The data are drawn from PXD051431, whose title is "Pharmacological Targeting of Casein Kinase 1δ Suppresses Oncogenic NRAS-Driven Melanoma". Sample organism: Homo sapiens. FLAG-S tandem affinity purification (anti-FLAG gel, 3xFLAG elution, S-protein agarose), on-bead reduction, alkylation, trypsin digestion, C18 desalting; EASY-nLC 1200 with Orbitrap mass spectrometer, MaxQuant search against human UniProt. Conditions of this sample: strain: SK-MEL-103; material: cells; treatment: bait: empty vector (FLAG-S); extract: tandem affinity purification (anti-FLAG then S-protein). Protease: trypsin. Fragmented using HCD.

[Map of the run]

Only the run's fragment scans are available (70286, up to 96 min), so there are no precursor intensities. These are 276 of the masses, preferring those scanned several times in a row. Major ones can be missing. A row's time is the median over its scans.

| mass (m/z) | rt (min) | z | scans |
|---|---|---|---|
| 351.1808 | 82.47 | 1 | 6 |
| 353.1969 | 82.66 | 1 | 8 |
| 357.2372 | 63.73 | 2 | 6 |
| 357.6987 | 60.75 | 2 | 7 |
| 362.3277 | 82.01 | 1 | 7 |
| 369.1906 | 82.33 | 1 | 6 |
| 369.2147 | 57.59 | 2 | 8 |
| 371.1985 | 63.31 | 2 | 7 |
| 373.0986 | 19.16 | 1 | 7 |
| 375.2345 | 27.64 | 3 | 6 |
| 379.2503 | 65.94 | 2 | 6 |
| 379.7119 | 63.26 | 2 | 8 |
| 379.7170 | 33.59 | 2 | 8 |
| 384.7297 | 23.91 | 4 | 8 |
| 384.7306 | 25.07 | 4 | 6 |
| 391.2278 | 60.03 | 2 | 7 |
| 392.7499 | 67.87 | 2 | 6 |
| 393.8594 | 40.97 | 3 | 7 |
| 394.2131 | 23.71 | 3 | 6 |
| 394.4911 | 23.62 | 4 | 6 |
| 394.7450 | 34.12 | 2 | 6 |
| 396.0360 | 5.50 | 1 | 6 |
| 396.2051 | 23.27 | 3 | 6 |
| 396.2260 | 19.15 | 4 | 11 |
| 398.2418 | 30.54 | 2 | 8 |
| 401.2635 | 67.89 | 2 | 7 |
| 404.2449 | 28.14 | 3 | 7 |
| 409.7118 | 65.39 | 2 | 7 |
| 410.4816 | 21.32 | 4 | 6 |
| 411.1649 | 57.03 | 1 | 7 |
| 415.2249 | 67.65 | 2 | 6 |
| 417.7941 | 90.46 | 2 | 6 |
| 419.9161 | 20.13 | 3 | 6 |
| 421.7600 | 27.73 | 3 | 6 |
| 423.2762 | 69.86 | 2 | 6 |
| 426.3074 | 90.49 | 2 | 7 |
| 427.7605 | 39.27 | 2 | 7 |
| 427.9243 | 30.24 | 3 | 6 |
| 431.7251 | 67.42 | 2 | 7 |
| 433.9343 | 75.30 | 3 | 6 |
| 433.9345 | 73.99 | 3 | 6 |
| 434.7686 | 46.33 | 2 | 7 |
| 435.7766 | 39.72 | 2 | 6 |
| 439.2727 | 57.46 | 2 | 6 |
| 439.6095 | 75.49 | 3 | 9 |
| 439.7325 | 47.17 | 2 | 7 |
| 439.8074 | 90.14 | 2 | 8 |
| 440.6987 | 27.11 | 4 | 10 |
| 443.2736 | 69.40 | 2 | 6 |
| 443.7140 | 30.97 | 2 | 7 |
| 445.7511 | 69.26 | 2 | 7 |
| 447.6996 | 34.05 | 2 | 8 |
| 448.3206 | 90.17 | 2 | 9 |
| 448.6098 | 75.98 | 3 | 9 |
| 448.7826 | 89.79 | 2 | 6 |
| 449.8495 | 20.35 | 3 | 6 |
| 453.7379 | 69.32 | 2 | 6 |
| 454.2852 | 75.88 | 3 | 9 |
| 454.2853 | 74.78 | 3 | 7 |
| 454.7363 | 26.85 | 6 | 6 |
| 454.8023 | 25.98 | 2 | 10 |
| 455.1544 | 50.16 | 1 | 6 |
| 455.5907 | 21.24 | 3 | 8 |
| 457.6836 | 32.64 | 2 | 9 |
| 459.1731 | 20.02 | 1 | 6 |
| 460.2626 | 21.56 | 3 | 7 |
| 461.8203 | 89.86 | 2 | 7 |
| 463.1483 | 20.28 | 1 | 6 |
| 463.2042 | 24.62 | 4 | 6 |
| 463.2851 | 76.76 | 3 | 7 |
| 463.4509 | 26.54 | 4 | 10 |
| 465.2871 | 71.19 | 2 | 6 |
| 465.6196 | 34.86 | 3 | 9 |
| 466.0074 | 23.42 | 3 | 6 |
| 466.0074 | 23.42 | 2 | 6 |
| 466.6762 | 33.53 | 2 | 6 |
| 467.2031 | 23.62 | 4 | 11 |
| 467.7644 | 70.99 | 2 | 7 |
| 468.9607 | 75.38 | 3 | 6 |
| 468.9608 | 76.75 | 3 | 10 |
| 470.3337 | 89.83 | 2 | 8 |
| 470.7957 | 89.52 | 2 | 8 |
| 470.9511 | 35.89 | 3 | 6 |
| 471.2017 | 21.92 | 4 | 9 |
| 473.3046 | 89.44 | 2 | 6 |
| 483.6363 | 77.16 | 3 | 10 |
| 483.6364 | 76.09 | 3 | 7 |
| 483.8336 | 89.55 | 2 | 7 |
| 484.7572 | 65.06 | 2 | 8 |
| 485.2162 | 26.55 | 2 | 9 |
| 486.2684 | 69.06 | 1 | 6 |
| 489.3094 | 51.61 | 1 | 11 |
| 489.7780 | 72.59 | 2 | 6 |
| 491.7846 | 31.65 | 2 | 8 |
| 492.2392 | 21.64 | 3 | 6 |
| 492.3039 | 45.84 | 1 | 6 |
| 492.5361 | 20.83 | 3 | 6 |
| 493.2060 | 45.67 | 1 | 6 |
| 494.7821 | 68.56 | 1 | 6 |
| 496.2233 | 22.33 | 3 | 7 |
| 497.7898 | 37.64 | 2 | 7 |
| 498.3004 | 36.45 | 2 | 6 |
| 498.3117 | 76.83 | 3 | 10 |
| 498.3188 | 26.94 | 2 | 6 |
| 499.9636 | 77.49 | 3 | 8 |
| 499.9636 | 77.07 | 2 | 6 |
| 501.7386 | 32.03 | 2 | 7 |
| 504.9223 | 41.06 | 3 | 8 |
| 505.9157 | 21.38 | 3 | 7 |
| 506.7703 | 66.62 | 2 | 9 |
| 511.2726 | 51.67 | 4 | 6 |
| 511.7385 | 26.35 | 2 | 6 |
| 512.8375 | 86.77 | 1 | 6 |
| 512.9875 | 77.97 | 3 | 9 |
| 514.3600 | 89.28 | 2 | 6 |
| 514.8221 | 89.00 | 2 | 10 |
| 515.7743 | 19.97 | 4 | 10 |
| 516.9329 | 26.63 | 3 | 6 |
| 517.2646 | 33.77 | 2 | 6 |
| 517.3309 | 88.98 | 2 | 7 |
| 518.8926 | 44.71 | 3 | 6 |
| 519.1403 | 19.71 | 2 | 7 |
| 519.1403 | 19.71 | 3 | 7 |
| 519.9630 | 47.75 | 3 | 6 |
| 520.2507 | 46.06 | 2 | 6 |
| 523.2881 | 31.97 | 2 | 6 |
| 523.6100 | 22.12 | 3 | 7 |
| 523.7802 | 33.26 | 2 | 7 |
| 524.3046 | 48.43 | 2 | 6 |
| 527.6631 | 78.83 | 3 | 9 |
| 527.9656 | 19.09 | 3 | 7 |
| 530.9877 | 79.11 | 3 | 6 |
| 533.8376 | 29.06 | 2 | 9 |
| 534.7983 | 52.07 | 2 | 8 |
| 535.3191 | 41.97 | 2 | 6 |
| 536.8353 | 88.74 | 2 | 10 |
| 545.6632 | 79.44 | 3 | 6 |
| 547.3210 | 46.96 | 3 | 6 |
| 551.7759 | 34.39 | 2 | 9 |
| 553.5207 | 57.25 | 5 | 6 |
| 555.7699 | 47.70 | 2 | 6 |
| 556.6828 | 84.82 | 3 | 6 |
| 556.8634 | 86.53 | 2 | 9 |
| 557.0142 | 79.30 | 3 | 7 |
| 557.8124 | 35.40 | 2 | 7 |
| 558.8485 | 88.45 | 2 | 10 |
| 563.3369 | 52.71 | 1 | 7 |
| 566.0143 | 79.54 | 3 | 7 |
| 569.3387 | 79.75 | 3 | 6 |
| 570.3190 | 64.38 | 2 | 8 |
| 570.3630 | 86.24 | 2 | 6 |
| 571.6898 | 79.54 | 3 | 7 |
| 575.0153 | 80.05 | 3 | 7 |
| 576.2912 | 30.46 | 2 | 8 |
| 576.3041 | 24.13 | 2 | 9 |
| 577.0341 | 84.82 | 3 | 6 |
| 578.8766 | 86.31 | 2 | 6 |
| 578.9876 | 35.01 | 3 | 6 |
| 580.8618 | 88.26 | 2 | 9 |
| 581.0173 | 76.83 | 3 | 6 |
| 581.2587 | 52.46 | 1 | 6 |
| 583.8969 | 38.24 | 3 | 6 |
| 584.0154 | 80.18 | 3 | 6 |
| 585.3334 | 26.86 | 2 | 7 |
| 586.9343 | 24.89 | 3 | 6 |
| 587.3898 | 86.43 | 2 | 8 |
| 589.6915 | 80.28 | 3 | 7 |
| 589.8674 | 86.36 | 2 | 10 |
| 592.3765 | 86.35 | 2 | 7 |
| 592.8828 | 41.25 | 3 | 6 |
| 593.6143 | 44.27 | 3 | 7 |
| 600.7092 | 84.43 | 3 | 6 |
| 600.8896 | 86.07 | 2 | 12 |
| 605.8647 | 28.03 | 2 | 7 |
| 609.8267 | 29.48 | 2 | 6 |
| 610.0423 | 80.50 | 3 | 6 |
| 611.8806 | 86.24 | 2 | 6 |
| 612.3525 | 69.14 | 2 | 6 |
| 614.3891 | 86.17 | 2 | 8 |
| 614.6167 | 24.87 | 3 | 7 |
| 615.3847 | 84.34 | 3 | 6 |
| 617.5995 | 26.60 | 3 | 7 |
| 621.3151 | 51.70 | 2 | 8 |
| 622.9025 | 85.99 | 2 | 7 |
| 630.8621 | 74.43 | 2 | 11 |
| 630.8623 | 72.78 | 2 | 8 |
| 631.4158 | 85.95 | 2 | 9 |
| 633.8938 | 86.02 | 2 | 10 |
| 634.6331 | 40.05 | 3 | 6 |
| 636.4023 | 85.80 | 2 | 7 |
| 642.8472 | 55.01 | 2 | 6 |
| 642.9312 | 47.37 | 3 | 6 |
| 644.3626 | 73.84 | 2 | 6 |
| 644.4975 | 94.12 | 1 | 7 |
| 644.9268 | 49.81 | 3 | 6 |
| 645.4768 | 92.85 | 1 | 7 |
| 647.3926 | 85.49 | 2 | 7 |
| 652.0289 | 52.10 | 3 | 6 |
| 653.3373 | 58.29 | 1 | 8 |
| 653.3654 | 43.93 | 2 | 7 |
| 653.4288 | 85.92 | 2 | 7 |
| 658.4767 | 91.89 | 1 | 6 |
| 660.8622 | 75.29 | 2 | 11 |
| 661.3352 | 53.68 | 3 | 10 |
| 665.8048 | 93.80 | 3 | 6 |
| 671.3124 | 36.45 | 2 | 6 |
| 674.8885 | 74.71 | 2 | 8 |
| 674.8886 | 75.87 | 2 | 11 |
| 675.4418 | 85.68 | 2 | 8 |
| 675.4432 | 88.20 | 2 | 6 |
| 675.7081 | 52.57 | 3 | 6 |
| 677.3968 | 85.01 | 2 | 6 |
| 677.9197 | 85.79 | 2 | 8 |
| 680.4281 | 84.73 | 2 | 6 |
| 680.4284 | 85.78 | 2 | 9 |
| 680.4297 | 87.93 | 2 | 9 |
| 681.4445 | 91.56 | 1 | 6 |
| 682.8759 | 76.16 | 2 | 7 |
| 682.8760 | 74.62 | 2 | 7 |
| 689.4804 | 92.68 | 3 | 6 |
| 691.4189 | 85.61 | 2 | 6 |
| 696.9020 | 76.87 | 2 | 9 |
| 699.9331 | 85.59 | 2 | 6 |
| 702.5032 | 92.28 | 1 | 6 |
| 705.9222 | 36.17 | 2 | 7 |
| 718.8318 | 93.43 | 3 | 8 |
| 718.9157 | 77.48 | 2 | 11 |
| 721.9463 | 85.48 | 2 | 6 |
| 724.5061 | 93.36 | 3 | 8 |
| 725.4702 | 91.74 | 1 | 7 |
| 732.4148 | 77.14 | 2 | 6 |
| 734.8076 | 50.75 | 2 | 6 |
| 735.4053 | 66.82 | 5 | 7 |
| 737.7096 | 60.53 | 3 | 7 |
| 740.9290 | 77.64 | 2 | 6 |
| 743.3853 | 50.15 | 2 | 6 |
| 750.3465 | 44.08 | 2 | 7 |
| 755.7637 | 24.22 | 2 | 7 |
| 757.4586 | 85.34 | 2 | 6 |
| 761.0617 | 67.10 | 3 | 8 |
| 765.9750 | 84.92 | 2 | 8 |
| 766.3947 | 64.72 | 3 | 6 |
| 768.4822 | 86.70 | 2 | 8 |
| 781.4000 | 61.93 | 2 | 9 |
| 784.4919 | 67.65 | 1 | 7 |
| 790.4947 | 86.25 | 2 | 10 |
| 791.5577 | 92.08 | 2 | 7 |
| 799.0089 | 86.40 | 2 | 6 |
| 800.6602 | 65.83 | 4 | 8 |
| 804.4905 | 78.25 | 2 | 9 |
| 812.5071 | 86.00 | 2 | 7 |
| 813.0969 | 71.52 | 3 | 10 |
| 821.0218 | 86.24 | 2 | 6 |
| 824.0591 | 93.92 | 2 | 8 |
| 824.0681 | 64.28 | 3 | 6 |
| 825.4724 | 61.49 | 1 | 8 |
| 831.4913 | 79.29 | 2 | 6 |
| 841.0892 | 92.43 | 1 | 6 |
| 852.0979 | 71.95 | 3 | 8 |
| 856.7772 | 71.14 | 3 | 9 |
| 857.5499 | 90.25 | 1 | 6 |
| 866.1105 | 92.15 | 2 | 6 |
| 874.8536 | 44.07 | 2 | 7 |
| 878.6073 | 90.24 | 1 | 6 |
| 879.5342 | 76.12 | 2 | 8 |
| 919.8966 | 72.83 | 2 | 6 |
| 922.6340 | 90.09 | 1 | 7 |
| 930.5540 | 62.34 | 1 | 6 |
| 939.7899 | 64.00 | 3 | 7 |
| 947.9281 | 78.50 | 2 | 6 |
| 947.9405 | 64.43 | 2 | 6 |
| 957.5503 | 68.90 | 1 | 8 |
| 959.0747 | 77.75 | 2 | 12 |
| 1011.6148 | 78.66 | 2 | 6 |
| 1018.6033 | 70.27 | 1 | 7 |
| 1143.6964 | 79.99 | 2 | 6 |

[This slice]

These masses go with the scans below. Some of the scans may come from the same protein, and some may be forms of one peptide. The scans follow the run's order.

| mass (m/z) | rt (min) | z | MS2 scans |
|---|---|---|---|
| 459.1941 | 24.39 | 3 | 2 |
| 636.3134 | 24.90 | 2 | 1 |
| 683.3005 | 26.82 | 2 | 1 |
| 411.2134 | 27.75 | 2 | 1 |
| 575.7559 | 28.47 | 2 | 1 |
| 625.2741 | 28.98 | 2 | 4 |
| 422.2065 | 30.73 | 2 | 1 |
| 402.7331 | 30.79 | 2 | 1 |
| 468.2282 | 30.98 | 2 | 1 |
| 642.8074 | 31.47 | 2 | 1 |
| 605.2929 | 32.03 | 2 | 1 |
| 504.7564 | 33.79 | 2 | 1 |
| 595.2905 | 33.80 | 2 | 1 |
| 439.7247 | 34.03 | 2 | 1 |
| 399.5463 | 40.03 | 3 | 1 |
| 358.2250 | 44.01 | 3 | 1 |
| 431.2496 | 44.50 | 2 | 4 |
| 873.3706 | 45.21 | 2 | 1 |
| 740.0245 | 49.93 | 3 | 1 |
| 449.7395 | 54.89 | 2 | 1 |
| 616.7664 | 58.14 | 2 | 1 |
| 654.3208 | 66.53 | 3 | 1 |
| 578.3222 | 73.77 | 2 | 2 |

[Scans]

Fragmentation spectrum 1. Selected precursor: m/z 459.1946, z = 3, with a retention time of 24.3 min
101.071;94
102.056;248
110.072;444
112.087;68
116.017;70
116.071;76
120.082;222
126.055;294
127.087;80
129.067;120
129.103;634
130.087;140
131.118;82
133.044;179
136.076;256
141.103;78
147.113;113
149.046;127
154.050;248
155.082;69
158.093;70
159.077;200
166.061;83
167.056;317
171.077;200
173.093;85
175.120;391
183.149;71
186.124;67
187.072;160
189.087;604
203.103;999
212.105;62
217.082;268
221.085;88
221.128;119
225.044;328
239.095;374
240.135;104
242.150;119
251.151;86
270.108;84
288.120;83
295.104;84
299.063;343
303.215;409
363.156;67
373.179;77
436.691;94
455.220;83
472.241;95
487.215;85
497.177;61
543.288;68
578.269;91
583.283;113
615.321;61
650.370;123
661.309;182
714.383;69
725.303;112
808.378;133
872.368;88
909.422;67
Fragment matches:
175.120 → y1
303.215 → y2
578.269 → y4
725.303 → y5
363.156 → y5(2+)
872.368 → y6
436.691 → y6(2+)
487.215 → y7(2+)
217.082 → b2
158.093 → y1-17
661.309 → y5-64
808.378 → y6-64
909.422 → y7-64
189.087 → a2
270.108 → int. DAT-18
288.120 → int. DAT
102.056 → E immonium
112.087 → R-17 immonium
120.082 → F immonium
133.044 → C(cam) immonium
Shortlist:
1. SEDATFM(+15.99)C(+57.02)DKR	almost certain, 99%

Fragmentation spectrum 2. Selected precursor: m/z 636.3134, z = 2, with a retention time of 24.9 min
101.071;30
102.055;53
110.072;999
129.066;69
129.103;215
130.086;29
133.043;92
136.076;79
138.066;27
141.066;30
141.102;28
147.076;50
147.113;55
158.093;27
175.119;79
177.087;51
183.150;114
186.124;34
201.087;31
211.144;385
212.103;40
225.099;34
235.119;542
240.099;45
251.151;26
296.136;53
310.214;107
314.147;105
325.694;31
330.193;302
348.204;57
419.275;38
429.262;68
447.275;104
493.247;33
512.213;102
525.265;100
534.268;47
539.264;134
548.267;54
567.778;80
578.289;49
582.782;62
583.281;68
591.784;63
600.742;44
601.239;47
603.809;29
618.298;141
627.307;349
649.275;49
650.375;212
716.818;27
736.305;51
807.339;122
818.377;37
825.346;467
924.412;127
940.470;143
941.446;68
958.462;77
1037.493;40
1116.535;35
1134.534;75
Fragment matches:
177.087 → y2
314.147 → y3
825.346 → y8
924.412 → y9
1037.493 → y10
1134.534 → y11
567.778 → y11(2+)
235.119 → b2
348.204 → b3
447.275 → b4
958.462 → b9
548.267 → b10(2+)
591.784 → b11(2+)
296.136 → y3-18
807.339 → y8-18
1116.535 → y11-18
330.193 → b3-18
429.262 → b4-18
940.470 → b9-18
941.446 → b9-17
539.264 → b10-18(2+)
582.782 → b11-18(2+)
583.281 → b11-17(2+)
419.275 → a4
627.307 → parent-18(2+)
183.150 → int. PL-28
211.144 → int. PL
212.103 → int. PN
225.099 → int. HS
101.071 → Q immonium
110.072 → H immonium
Shortlist:
1. HPLVPNQGDHSA	almost certain, 99%

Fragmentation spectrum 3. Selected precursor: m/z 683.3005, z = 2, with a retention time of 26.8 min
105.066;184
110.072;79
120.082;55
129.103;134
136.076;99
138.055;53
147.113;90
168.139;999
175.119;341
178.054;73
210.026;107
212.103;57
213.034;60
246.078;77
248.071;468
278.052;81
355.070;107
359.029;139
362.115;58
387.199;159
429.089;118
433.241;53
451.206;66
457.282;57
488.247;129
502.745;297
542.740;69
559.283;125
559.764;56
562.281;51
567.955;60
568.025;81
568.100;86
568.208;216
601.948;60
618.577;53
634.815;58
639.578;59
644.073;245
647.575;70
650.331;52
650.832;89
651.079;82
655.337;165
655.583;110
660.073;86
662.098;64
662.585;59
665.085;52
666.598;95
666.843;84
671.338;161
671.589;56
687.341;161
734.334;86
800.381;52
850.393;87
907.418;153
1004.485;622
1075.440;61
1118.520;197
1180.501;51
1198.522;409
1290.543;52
Fragment matches:
175.119 → y1
387.199 → y3
488.247 → y4
559.283 → y5
687.341 → y6
907.418 → y8
1004.485 → y9
502.745 → y9(2+)
1118.520 → y10
559.764 → y10(2+)
248.071 → b2
362.115 → b3
136.076 → Y immonium
Shortlist:
1. SC(+57.02)NPGYQATPDR	almost certain, 99%

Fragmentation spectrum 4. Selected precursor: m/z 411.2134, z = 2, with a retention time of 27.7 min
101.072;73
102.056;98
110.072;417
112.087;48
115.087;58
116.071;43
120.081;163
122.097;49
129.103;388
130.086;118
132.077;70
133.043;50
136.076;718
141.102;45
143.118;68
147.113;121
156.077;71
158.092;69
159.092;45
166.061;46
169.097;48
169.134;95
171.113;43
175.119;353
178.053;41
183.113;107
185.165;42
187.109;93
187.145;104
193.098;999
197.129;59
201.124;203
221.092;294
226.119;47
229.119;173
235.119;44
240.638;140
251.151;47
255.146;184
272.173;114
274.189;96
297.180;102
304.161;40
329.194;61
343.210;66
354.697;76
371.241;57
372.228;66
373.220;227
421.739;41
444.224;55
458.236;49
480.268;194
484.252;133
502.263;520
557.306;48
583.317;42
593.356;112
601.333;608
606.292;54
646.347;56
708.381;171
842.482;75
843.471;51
Fragment matches:
175.119 → y1
272.173 → y2
373.220 → y3
502.263 → y4
601.333 → y5
221.092 → b2
158.092 → y1-17
255.146 → y2-17
484.252 → y4-18
583.317 → y5-18
193.098 → a2
201.124 → int. VE-28
229.119 → int. VE
102.056 → E immonium
112.087 → R-17 immonium
136.076 → Y immonium
Shortlist:
1. GYVETPR	almost certain, 99%

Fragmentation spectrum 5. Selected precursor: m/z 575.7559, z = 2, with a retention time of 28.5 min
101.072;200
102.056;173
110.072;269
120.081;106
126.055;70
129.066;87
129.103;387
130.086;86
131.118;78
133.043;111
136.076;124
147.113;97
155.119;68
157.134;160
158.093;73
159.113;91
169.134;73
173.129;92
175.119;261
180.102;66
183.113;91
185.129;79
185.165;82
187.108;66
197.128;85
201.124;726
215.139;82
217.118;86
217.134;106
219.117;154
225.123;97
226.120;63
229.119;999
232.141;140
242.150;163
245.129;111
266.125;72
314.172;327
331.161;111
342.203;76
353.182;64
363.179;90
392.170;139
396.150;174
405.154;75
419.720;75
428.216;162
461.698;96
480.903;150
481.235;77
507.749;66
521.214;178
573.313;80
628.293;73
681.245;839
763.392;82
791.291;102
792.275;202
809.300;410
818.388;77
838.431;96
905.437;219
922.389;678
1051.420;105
Fragment matches:
175.119 → y1
232.141 → y2
392.170 → y3
521.214 → y4
681.245 → y5
809.300 → y6
405.154 → y6(2+)
922.389 → y7
461.698 → y7(2+)
1051.420 → y8
229.119 → b2
342.203 → b3
158.093 → y1-17
791.291 → y6-18
792.275 → y6-17
396.150 → y6-18(2+)
201.124 → a2
242.150 → int. LQ
101.072 → Q immonium
102.056 → E immonium
133.043 → C(cam) immonium
Shortlist:
1. VELQC(+57.02)EC(+57.02)GR	almost certain, 99%

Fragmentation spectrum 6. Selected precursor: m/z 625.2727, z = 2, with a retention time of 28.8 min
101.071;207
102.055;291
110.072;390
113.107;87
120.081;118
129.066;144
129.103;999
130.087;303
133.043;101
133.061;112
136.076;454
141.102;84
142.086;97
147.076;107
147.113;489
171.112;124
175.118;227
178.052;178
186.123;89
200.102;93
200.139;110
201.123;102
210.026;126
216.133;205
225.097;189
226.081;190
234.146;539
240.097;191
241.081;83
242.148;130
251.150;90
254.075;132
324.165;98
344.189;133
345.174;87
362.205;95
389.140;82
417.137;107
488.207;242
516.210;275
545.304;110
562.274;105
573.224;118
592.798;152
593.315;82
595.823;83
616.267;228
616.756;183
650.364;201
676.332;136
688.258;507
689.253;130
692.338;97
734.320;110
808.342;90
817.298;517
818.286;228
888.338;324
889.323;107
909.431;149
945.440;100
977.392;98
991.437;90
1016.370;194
Fragment matches: no assignments
Shortlist: unknown

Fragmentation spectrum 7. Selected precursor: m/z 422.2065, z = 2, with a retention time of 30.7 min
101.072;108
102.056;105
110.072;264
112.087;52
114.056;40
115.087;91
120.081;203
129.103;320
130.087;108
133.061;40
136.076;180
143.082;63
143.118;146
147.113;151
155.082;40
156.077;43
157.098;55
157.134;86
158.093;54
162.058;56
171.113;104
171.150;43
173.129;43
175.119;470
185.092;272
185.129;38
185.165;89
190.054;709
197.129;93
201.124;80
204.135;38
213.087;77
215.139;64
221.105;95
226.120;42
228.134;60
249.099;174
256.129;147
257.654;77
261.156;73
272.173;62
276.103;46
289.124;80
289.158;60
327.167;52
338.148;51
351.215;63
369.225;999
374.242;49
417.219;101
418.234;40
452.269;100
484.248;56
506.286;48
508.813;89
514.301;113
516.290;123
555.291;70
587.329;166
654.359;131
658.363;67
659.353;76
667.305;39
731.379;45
Fragment matches:
175.119 → y1
272.173 → y2
369.225 → y3
484.248 → y4
555.291 → y5
654.359 → y6
190.054 → b1
289.124 → b2
158.093 → y1-17
351.215 → y3-18
162.058 → a1
112.087 → R-17 immonium
Shortlist:
1. (+42.01)-M(+15.99)VADPPR	almost certain, 99%

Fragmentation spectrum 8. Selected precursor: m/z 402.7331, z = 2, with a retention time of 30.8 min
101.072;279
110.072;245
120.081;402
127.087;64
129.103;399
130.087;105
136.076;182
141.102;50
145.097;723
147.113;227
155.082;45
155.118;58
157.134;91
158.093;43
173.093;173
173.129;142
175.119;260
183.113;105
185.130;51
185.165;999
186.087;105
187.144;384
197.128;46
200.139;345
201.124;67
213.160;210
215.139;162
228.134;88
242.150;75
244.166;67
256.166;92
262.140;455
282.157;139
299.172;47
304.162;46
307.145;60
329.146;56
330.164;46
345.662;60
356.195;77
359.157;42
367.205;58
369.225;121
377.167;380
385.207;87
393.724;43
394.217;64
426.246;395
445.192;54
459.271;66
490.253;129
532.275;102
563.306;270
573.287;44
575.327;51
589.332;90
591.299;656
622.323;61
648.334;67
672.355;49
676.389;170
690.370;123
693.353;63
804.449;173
Fragment matches:
175.119 → y1
369.225 → y3
426.246 → y4
563.306 → y5
282.157 → y5(2+)
676.389 → y6
242.150 → b2
158.093 → y1-17
101.072 → a1
393.724 → parent-18(2+)
394.217 → parent-17(2+)
804.449 → parent
110.072 → H immonium
Shortlist:
1. QLHGPPR	highly likely, 90%

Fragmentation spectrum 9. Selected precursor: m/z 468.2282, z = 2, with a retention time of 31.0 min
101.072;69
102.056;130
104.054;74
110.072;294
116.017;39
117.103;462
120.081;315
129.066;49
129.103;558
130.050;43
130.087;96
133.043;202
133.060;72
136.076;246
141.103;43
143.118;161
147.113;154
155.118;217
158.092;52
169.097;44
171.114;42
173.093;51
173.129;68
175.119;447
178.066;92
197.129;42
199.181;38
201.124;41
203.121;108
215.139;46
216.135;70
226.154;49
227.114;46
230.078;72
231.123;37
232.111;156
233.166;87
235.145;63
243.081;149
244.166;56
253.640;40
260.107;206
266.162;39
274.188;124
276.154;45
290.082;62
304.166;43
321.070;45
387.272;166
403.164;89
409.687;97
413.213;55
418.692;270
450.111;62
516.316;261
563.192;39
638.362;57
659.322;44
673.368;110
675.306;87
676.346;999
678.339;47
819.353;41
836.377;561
Fragment matches:
175.119 → y1
274.188 → y2
387.272 → y3
516.316 → y4
676.346 → y5
836.377 → y6
418.692 → y6(2+)
260.107 → b2
158.092 → y1-17
659.322 → y5-17
819.353 → y6-17
409.687 → y6-18(2+)
232.111 → a2
403.164 → int. C(+57.02)EL
450.111 → int. C(+57.02)C(+57.02)E
563.192 → int. C(+57.02)C(+57.02)EL
102.056 → E immonium
133.043 → C(cam) immonium
Shortlist:
1. VC(+57.02)C(+57.02)ELVR	almost certain, 99%

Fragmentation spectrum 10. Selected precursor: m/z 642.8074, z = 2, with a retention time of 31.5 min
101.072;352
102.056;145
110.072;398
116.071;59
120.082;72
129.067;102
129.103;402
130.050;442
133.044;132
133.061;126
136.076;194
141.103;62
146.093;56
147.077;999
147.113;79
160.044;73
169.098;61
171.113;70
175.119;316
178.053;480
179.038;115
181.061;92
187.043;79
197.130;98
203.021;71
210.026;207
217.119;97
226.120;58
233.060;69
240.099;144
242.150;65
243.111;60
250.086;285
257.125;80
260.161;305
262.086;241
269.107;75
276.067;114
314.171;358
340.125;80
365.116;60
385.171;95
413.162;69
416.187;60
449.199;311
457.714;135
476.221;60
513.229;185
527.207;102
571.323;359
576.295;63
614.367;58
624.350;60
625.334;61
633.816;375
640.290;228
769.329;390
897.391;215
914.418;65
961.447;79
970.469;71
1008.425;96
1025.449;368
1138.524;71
Fragment matches:
147.077 → y1
260.161 → y2
413.162 → b3
527.207 → b4
640.290 → b5
769.329 → b6
385.171 → b6(2+)
897.391 → b7
449.199 → b7(2+)
1025.449 → b8
513.229 → b8(2+)
1138.524 → b9
129.067 → y1-18
130.050 → y1-17
242.150 → y2-18
576.295 → b5-64
961.447 → b8-64
1008.425 → b8-17
101.072 → Q immonium
102.056 → E immonium
110.072 → H immonium
Shortlist:
1. M(+15.99)QHNLEQQIQ	almost certain, 98%

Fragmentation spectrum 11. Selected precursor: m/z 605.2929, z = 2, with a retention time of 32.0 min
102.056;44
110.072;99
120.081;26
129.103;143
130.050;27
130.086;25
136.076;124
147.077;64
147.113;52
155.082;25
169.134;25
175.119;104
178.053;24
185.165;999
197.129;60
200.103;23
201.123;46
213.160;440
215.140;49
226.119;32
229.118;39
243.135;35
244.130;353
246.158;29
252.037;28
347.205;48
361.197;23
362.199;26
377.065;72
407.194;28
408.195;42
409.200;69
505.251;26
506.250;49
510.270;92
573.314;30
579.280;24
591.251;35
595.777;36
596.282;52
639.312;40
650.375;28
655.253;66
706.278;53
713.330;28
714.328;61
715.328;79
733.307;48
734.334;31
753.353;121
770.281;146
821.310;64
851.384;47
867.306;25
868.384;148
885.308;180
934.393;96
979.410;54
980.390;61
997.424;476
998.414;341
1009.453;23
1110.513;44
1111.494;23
Fragment matches:
175.119 → y1
246.158 → y2
347.205 → y3
510.270 → y4
639.312 → y5
753.353 → y6
868.384 → y7
997.424 → y8
1110.513 → y9
213.160 → b2
979.410 → y8-18
980.390 → y8-17
185.165 → a2
596.282 → parent-18(2+)
215.140 → int. IE-28
243.135 → int. IE
102.056 → E immonium
136.076 → Y immonium
Shortlist:
1. VIEDNEYTAR	almost certain, 99%

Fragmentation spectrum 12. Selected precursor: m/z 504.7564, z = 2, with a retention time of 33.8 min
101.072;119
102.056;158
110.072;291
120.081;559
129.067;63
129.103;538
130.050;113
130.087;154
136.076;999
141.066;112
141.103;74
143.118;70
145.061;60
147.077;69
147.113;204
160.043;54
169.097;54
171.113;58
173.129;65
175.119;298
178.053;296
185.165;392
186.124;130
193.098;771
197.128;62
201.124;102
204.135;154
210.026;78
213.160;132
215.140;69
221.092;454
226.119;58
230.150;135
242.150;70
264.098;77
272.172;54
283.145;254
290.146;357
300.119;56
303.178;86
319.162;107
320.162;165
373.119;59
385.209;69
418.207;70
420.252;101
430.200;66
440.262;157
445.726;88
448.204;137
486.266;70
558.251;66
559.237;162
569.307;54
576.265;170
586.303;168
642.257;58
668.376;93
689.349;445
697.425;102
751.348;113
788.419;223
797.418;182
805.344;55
Fragment matches:
147.113 → y1
204.135 → y2
319.162 → y3
448.204 → y4
576.265 → y5
689.349 → y6
788.419 → y7
221.092 → b2
320.162 → b3
129.103 → y1-18
130.087 → y1-17
186.124 → y2-18
558.251 → y5-18
559.237 → y5-17
193.098 → a2
101.072 → Q immonium
102.056 → E immonium
136.076 → Y immonium
Shortlist:
1. GYVLQEDGK	almost certain, 99%

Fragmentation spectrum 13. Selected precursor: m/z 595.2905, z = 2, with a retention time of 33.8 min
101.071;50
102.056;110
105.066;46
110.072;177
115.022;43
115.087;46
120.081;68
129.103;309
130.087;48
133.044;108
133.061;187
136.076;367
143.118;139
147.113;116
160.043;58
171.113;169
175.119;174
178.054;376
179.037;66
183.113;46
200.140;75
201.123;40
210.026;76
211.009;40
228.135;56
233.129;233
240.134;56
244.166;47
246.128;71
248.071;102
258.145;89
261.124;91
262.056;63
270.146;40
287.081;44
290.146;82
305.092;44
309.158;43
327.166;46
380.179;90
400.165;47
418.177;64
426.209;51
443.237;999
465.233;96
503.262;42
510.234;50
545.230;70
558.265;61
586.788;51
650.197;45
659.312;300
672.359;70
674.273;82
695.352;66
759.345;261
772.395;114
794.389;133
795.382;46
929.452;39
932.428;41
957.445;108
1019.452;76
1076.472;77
Fragment matches:
175.119 → y1
443.237 → y4
558.265 → y5
659.312 → y6
772.395 → y7
932.428 → y8
1019.452 → y9
510.234 → y9(2+)
1076.472 → y10
171.113 → b2
258.145 → b3
418.177 → b4
426.209 → y4-17
240.134 → b3-18
400.165 → b4-18
143.118 → a2
287.081 → int. GSC(+57.02)-18
305.092 → int. GSC(+57.02)
133.044 → C(cam) immonium
Shortlist:
1. LGSC(+57.02)ITDPGNR	almost certain, 99%

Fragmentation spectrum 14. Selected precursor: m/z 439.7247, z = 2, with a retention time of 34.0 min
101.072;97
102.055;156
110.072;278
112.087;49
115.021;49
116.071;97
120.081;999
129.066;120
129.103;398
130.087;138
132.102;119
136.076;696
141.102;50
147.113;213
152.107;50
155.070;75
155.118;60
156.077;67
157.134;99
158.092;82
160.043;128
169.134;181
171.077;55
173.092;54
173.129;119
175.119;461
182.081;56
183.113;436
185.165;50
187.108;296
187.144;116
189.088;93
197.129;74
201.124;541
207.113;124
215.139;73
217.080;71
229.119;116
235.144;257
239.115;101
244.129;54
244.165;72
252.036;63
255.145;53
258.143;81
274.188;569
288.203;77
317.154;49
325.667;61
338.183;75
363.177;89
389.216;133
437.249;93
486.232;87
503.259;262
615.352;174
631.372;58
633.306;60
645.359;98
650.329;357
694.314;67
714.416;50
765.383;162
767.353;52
Fragment matches:
175.119 → y1
274.188 → y2
389.216 → y3
503.259 → y4
650.329 → y5
325.667 → y5(2+)
229.119 → b2
158.092 → y1-17
486.232 → y4-17
633.306 → y5-17
317.154 → y5-17(2+)
102.055 → a1
201.124 → a2
112.087 → R-17 immonium
120.081 → F immonium
Shortlist:
1. EVFNDVR	almost certain, 98%

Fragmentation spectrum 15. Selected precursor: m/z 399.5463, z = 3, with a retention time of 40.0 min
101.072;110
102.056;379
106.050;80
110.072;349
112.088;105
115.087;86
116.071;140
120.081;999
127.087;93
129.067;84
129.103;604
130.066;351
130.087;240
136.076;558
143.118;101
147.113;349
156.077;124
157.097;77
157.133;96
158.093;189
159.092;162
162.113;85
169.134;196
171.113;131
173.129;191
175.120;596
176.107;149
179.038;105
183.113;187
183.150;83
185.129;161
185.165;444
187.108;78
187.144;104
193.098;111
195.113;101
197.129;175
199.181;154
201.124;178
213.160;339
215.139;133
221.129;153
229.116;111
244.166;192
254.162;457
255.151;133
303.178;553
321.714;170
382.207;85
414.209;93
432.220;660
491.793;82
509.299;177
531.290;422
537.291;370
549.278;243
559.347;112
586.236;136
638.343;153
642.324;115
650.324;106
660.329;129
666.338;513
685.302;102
Fragment matches:
175.120 → y1
303.178 → y3
432.220 → y4
531.290 → y5
660.329 → y6
254.162 → b2
176.107 → b3(2+)
537.291 → b4
666.338 → b5
158.093 → y1-17
414.209 → y4-18
642.324 → y6-18
509.299 → a4
638.343 → a5
102.056 → E immonium
112.088 → R-17 immonium
159.092 → W immonium
Shortlist:
1. RPPWEVEGAR	almost certain, 99%

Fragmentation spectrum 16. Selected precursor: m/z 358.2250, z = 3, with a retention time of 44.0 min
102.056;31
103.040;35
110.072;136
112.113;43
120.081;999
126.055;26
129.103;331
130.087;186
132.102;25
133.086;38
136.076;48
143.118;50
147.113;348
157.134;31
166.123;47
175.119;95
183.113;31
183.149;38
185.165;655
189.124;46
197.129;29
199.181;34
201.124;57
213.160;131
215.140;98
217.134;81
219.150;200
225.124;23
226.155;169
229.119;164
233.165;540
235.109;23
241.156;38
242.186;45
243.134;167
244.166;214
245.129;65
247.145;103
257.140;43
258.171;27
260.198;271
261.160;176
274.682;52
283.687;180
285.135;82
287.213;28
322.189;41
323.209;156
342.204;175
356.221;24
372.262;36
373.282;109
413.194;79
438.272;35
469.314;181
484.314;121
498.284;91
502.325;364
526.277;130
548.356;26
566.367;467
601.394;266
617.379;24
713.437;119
Fragment matches:
147.113 → y1
244.166 → y2
372.262 → y3
469.314 → y4
566.367 → y5
283.687 → y5(2+)
713.437 → y6
247.145 → b2
129.103 → y1-18
130.087 → y1-17
226.155 → y2-18
219.150 → a2
323.209 → int. PPK
120.081 → F immonium
Shortlist:
1. VFIFPPKPK	more likely than not, 80%
2. VFLFPPKPK	less likely, 15%

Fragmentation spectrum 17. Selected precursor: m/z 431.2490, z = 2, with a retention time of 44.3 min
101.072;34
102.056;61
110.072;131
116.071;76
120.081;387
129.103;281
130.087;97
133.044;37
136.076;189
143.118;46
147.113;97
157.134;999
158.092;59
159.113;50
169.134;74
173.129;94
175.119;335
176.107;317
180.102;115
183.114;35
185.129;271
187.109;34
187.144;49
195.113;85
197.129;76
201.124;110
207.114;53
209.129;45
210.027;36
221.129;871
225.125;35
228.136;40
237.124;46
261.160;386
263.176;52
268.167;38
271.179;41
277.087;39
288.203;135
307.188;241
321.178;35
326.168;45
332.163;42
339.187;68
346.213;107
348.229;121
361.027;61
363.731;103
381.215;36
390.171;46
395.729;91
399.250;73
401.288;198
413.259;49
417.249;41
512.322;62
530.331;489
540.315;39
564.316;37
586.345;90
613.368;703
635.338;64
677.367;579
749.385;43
Fragment matches:
175.119 → y1
288.203 → y2
401.288 → y3
530.331 → y4
677.367 → y5
339.187 → y5(2+)
395.729 → y6(2+)
185.129 → b2
332.163 → b3
158.092 → y1-17
271.179 → y2-17
512.322 → y4-18
613.368 → y5-64
307.188 → y5-64(2+)
363.731 → y6-64(2+)
268.167 → b3-64
157.134 → a2
399.250 → parent-64(2+)
390.171 → int. LM(+15.99)E
102.056 → E immonium
Shortlist:
1. ALM(+15.99)ELLR	almost certain, 99%

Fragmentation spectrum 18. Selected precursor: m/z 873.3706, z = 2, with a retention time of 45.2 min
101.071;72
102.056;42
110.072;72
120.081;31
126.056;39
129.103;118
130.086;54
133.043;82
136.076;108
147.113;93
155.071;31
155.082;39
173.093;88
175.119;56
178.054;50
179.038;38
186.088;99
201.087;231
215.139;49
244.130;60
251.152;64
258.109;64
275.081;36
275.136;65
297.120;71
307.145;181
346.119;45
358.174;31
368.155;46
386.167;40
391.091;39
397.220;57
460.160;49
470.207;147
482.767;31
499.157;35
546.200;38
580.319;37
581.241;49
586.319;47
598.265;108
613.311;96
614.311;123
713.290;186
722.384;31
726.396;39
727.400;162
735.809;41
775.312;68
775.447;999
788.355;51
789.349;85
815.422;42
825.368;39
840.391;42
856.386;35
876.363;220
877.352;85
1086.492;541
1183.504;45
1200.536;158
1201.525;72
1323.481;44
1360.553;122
Fragment matches:
147.113 → y1
307.145 → y2
470.207 → y3
598.265 → y4
713.290 → y5
876.363 → y6
1086.492 → y8
1200.536 → y9
1360.553 → y10
201.087 → b2
258.109 → b3
386.167 → b4
546.200 → b5
129.103 → y1-18
130.086 → y1-17
581.241 → y4-17
1183.504 → y9-17
735.809 → y11-18(2+)
368.155 → b4-18
173.093 → a2
358.174 → a4
186.088 → int. GQ
275.081 → int. C(+57.02)N
346.119 → int. GQC(+57.02)
460.160 → int. GQC(+57.02)N
101.071 → Q immonium
102.056 → E immonium
133.043 → C(cam) immonium
136.076 → Y immonium
Shortlist:
1. AEGQC(+57.02)NPLYDQYC(+57.02)K	almost certain, 99%

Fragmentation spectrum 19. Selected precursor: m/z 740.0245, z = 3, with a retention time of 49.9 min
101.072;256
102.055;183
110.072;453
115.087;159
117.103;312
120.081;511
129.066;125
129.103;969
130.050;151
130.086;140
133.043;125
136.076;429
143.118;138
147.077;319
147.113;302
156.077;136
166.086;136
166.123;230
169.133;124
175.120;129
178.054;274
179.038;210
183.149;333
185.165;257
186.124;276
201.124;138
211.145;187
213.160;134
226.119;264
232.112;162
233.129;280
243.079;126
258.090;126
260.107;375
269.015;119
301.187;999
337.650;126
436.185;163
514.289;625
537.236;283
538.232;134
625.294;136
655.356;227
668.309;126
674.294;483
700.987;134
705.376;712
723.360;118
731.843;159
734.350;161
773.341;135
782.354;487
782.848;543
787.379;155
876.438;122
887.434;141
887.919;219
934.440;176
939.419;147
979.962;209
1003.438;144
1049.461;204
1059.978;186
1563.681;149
Fragment matches:
147.113 → y1
436.185 → y3
537.236 → y4
674.294 → y5
337.650 → y5(2+)
787.379 → y6
934.440 → y7
1049.461 → y8
625.294 → y10(2+)
1563.681 → y13
782.354 → y13(2+)
887.434 → y15(2+)
979.962 → y17(2+)
1059.978 → y18(2+)
260.107 → b2
655.356 → b6
129.103 → y1-18
130.086 → y1-17
773.341 → y13-18(2+)
232.112 → a2
734.350 → parent-17(3+)
102.055 → E immonium
110.072 → H immonium
120.081 → F immonium
133.043 → C(cam) immonium
Shortlist:
1. VC(+57.02)GKPLPC(+57.02)GSLDFIHTC(+57.02)EK	almost certain, 99%

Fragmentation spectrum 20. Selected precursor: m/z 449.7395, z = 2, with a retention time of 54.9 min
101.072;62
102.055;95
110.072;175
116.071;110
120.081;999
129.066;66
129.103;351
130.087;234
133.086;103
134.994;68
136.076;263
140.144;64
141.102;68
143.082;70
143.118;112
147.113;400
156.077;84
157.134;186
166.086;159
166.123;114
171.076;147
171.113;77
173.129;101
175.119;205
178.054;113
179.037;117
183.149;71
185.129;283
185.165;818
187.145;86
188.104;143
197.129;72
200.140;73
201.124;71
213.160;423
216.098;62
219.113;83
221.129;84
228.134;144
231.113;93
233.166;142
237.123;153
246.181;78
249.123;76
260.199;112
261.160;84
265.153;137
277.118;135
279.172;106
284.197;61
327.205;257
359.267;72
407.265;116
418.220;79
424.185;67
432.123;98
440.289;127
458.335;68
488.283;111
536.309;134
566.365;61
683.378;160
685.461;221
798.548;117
Fragment matches:
147.113 → y1
260.199 → y2
407.265 → y3
536.309 → y4
683.378 → y5
216.098 → b2
129.103 → y1-18
130.087 → y1-17
188.104 → a2
424.185 → int. FEF
102.055 → E immonium
120.081 → F immonium
Shortlist:
1. NTFEFLK	almost certain, 98%

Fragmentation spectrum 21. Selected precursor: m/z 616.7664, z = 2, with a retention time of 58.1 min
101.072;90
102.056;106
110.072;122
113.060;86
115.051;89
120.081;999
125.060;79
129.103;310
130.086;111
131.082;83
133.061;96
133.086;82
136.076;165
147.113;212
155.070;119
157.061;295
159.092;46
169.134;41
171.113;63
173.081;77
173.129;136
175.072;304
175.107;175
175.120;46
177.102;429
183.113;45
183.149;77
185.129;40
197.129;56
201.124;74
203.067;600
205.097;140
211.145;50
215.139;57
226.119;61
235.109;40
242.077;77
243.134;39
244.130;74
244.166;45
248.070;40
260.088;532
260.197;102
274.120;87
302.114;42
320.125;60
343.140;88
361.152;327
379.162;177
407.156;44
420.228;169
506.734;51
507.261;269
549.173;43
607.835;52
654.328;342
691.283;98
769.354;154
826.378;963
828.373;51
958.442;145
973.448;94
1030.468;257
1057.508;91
Fragment matches:
147.113 → y1
260.197 → y2
420.228 → y3
507.261 → y4
654.328 → y5
769.354 → y6
826.378 → y7
973.448 → y8
1030.468 → y9
203.067 → b2
260.088 → b3
407.156 → b4
129.103 → y1-18
130.086 → y1-17
506.734 → y9-18(2+)
242.077 → b3-18
175.072 → a2
379.162 → a4
177.102 → int. GF-28
205.097 → int. GF
235.109 → int. FS
248.070 → int. SC(+57.02)
274.120 → int. C(+57.02)L
320.125 → int. DGF
361.152 → int. SC(+57.02)L
120.081 → F immonium
Shortlist:
1. SDGFGDFSC(+57.02)LK	almost certain, 99%

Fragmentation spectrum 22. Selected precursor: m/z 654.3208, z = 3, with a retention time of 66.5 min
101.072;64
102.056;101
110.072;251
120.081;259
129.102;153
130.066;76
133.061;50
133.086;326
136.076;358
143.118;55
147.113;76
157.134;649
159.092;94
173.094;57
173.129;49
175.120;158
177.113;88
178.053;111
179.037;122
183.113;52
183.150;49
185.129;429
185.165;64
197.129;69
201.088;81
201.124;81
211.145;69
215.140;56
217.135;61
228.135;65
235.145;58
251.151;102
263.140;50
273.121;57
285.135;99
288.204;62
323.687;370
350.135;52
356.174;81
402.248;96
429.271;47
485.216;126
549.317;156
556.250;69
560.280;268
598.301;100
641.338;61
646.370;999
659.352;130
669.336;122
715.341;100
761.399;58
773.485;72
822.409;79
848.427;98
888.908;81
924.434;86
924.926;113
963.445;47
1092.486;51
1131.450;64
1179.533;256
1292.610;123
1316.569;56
Fragment matches:
175.120 → y1
288.204 → y2
402.248 → y3
549.317 → y4
646.370 → y5
323.687 → y5(2+)
761.399 → y6
848.427 → y7
963.445 → y8
1092.486 → y9
1179.533 → y10
1292.610 → y11
715.341 → y12(2+)
888.908 → y15(2+)
924.434 → y16(2+)
185.129 → b2
669.336 → b6
157.134 → a2
641.338 → a6
173.094 → int. AE-28
173.129 → int. IS-28
183.113 → int. IS-18
201.088 → int. AE
201.124 → int. IS
228.135 → int. NI
251.151 → int. HI
285.135 → int. FH
356.174 → int. AFH
485.216 → int. EAFH
102.056 → E immonium
110.072 → H immonium
120.081 → F immonium
Shortlist:
1. LAEAFHISEDSDPFNIR	almost certain, 99%

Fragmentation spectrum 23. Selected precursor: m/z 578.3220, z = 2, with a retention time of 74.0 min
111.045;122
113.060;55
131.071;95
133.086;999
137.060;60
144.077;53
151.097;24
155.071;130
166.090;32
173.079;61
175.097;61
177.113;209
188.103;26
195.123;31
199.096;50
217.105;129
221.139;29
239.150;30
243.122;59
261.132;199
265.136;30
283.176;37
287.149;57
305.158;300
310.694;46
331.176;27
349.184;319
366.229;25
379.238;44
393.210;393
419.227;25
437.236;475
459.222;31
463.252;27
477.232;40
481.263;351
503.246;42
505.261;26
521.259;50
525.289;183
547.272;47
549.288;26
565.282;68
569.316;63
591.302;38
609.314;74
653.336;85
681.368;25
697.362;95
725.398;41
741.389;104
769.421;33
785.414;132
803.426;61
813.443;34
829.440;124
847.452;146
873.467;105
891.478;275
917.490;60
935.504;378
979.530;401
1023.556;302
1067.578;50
Fragment matches: no assignments
Shortlist: unassigned

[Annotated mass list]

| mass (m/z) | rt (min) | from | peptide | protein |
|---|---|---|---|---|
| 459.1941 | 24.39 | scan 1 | SEDATFM(+15.99)C(+57.02)DKR | NFX1 |
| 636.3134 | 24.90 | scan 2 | HPLVPNQGDHSA | AMOT |
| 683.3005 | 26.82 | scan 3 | SC(+57.02)NPGYQATPDR | FBN2 |
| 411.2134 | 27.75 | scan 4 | GYVETPR | RPL3 |
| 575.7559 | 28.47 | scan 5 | VELQC(+57.02)EC(+57.02)GR | NFX1 |
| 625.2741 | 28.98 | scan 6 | unknown | - |
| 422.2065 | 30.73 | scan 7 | (+42.01)-M(+15.99)VADPPR | SLC1A5 |
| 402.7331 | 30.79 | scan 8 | QLHGPPR | BSG |
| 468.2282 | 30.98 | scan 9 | VC(+57.02)C(+57.02)ELVR | NFX1 |
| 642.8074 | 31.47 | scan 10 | M(+15.99)QHNLEQQIQ | SPTAN1 (or a close relative) |
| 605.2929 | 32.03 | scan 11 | VIEDNEYTAR | LYN (or a close relative) |
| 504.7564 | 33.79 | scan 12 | GYVLQEDGK | FBN2 |
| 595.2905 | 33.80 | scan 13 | LGSC(+57.02)ITDPGNR | GGNBP2 |
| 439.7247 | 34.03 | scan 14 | EVFNDVR | CAPZA1 (or a close relative) |
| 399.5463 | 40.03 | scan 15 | RPPWEVEGAR | NFX1 |
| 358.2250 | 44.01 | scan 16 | VFIFPPKPK (I or L uncertain) | - |
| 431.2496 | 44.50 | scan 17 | ALM(+15.99)ELLR | AMOT |
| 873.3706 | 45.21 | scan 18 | AEGQC(+57.02)NPLYDQYC(+57.02)K | NOTCH1 |
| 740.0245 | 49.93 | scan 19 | VC(+57.02)GKPLPC(+57.02)GSLDFIHTC(+57.02)EK | NFX1 |
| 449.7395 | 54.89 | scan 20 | NTFEFLK | CLK3 |
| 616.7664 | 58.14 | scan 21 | SDGFGDFSC(+57.02)LK | NFX1 |
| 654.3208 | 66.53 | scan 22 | LAEAFHISEDSDPFNIR | NFX1 |
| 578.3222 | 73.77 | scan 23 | unknown | - |

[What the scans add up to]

- Scans 1, 5, 9, 15, 19, 21 and 22: 7 peptides of Transcriptional repressor NF-X1 (NFX1, Q12986). These scans cover residues 245-254, 360-366, 549-559, 625-643, 677-687, 886-894 and 960-976 of its 1120 residues.
- Scans 2 and 17: 2 peptides of Angiomotin (AMOT, Q4VCS5). These scans cover residues 336-347 and 659-665 of its 1084 residues.
- Scans 3 and 12: 2 peptides of Fibrillin-2 (FBN2, P35556). These scans cover residues 1226-1237 and 2520-2528 of its 2912 residues.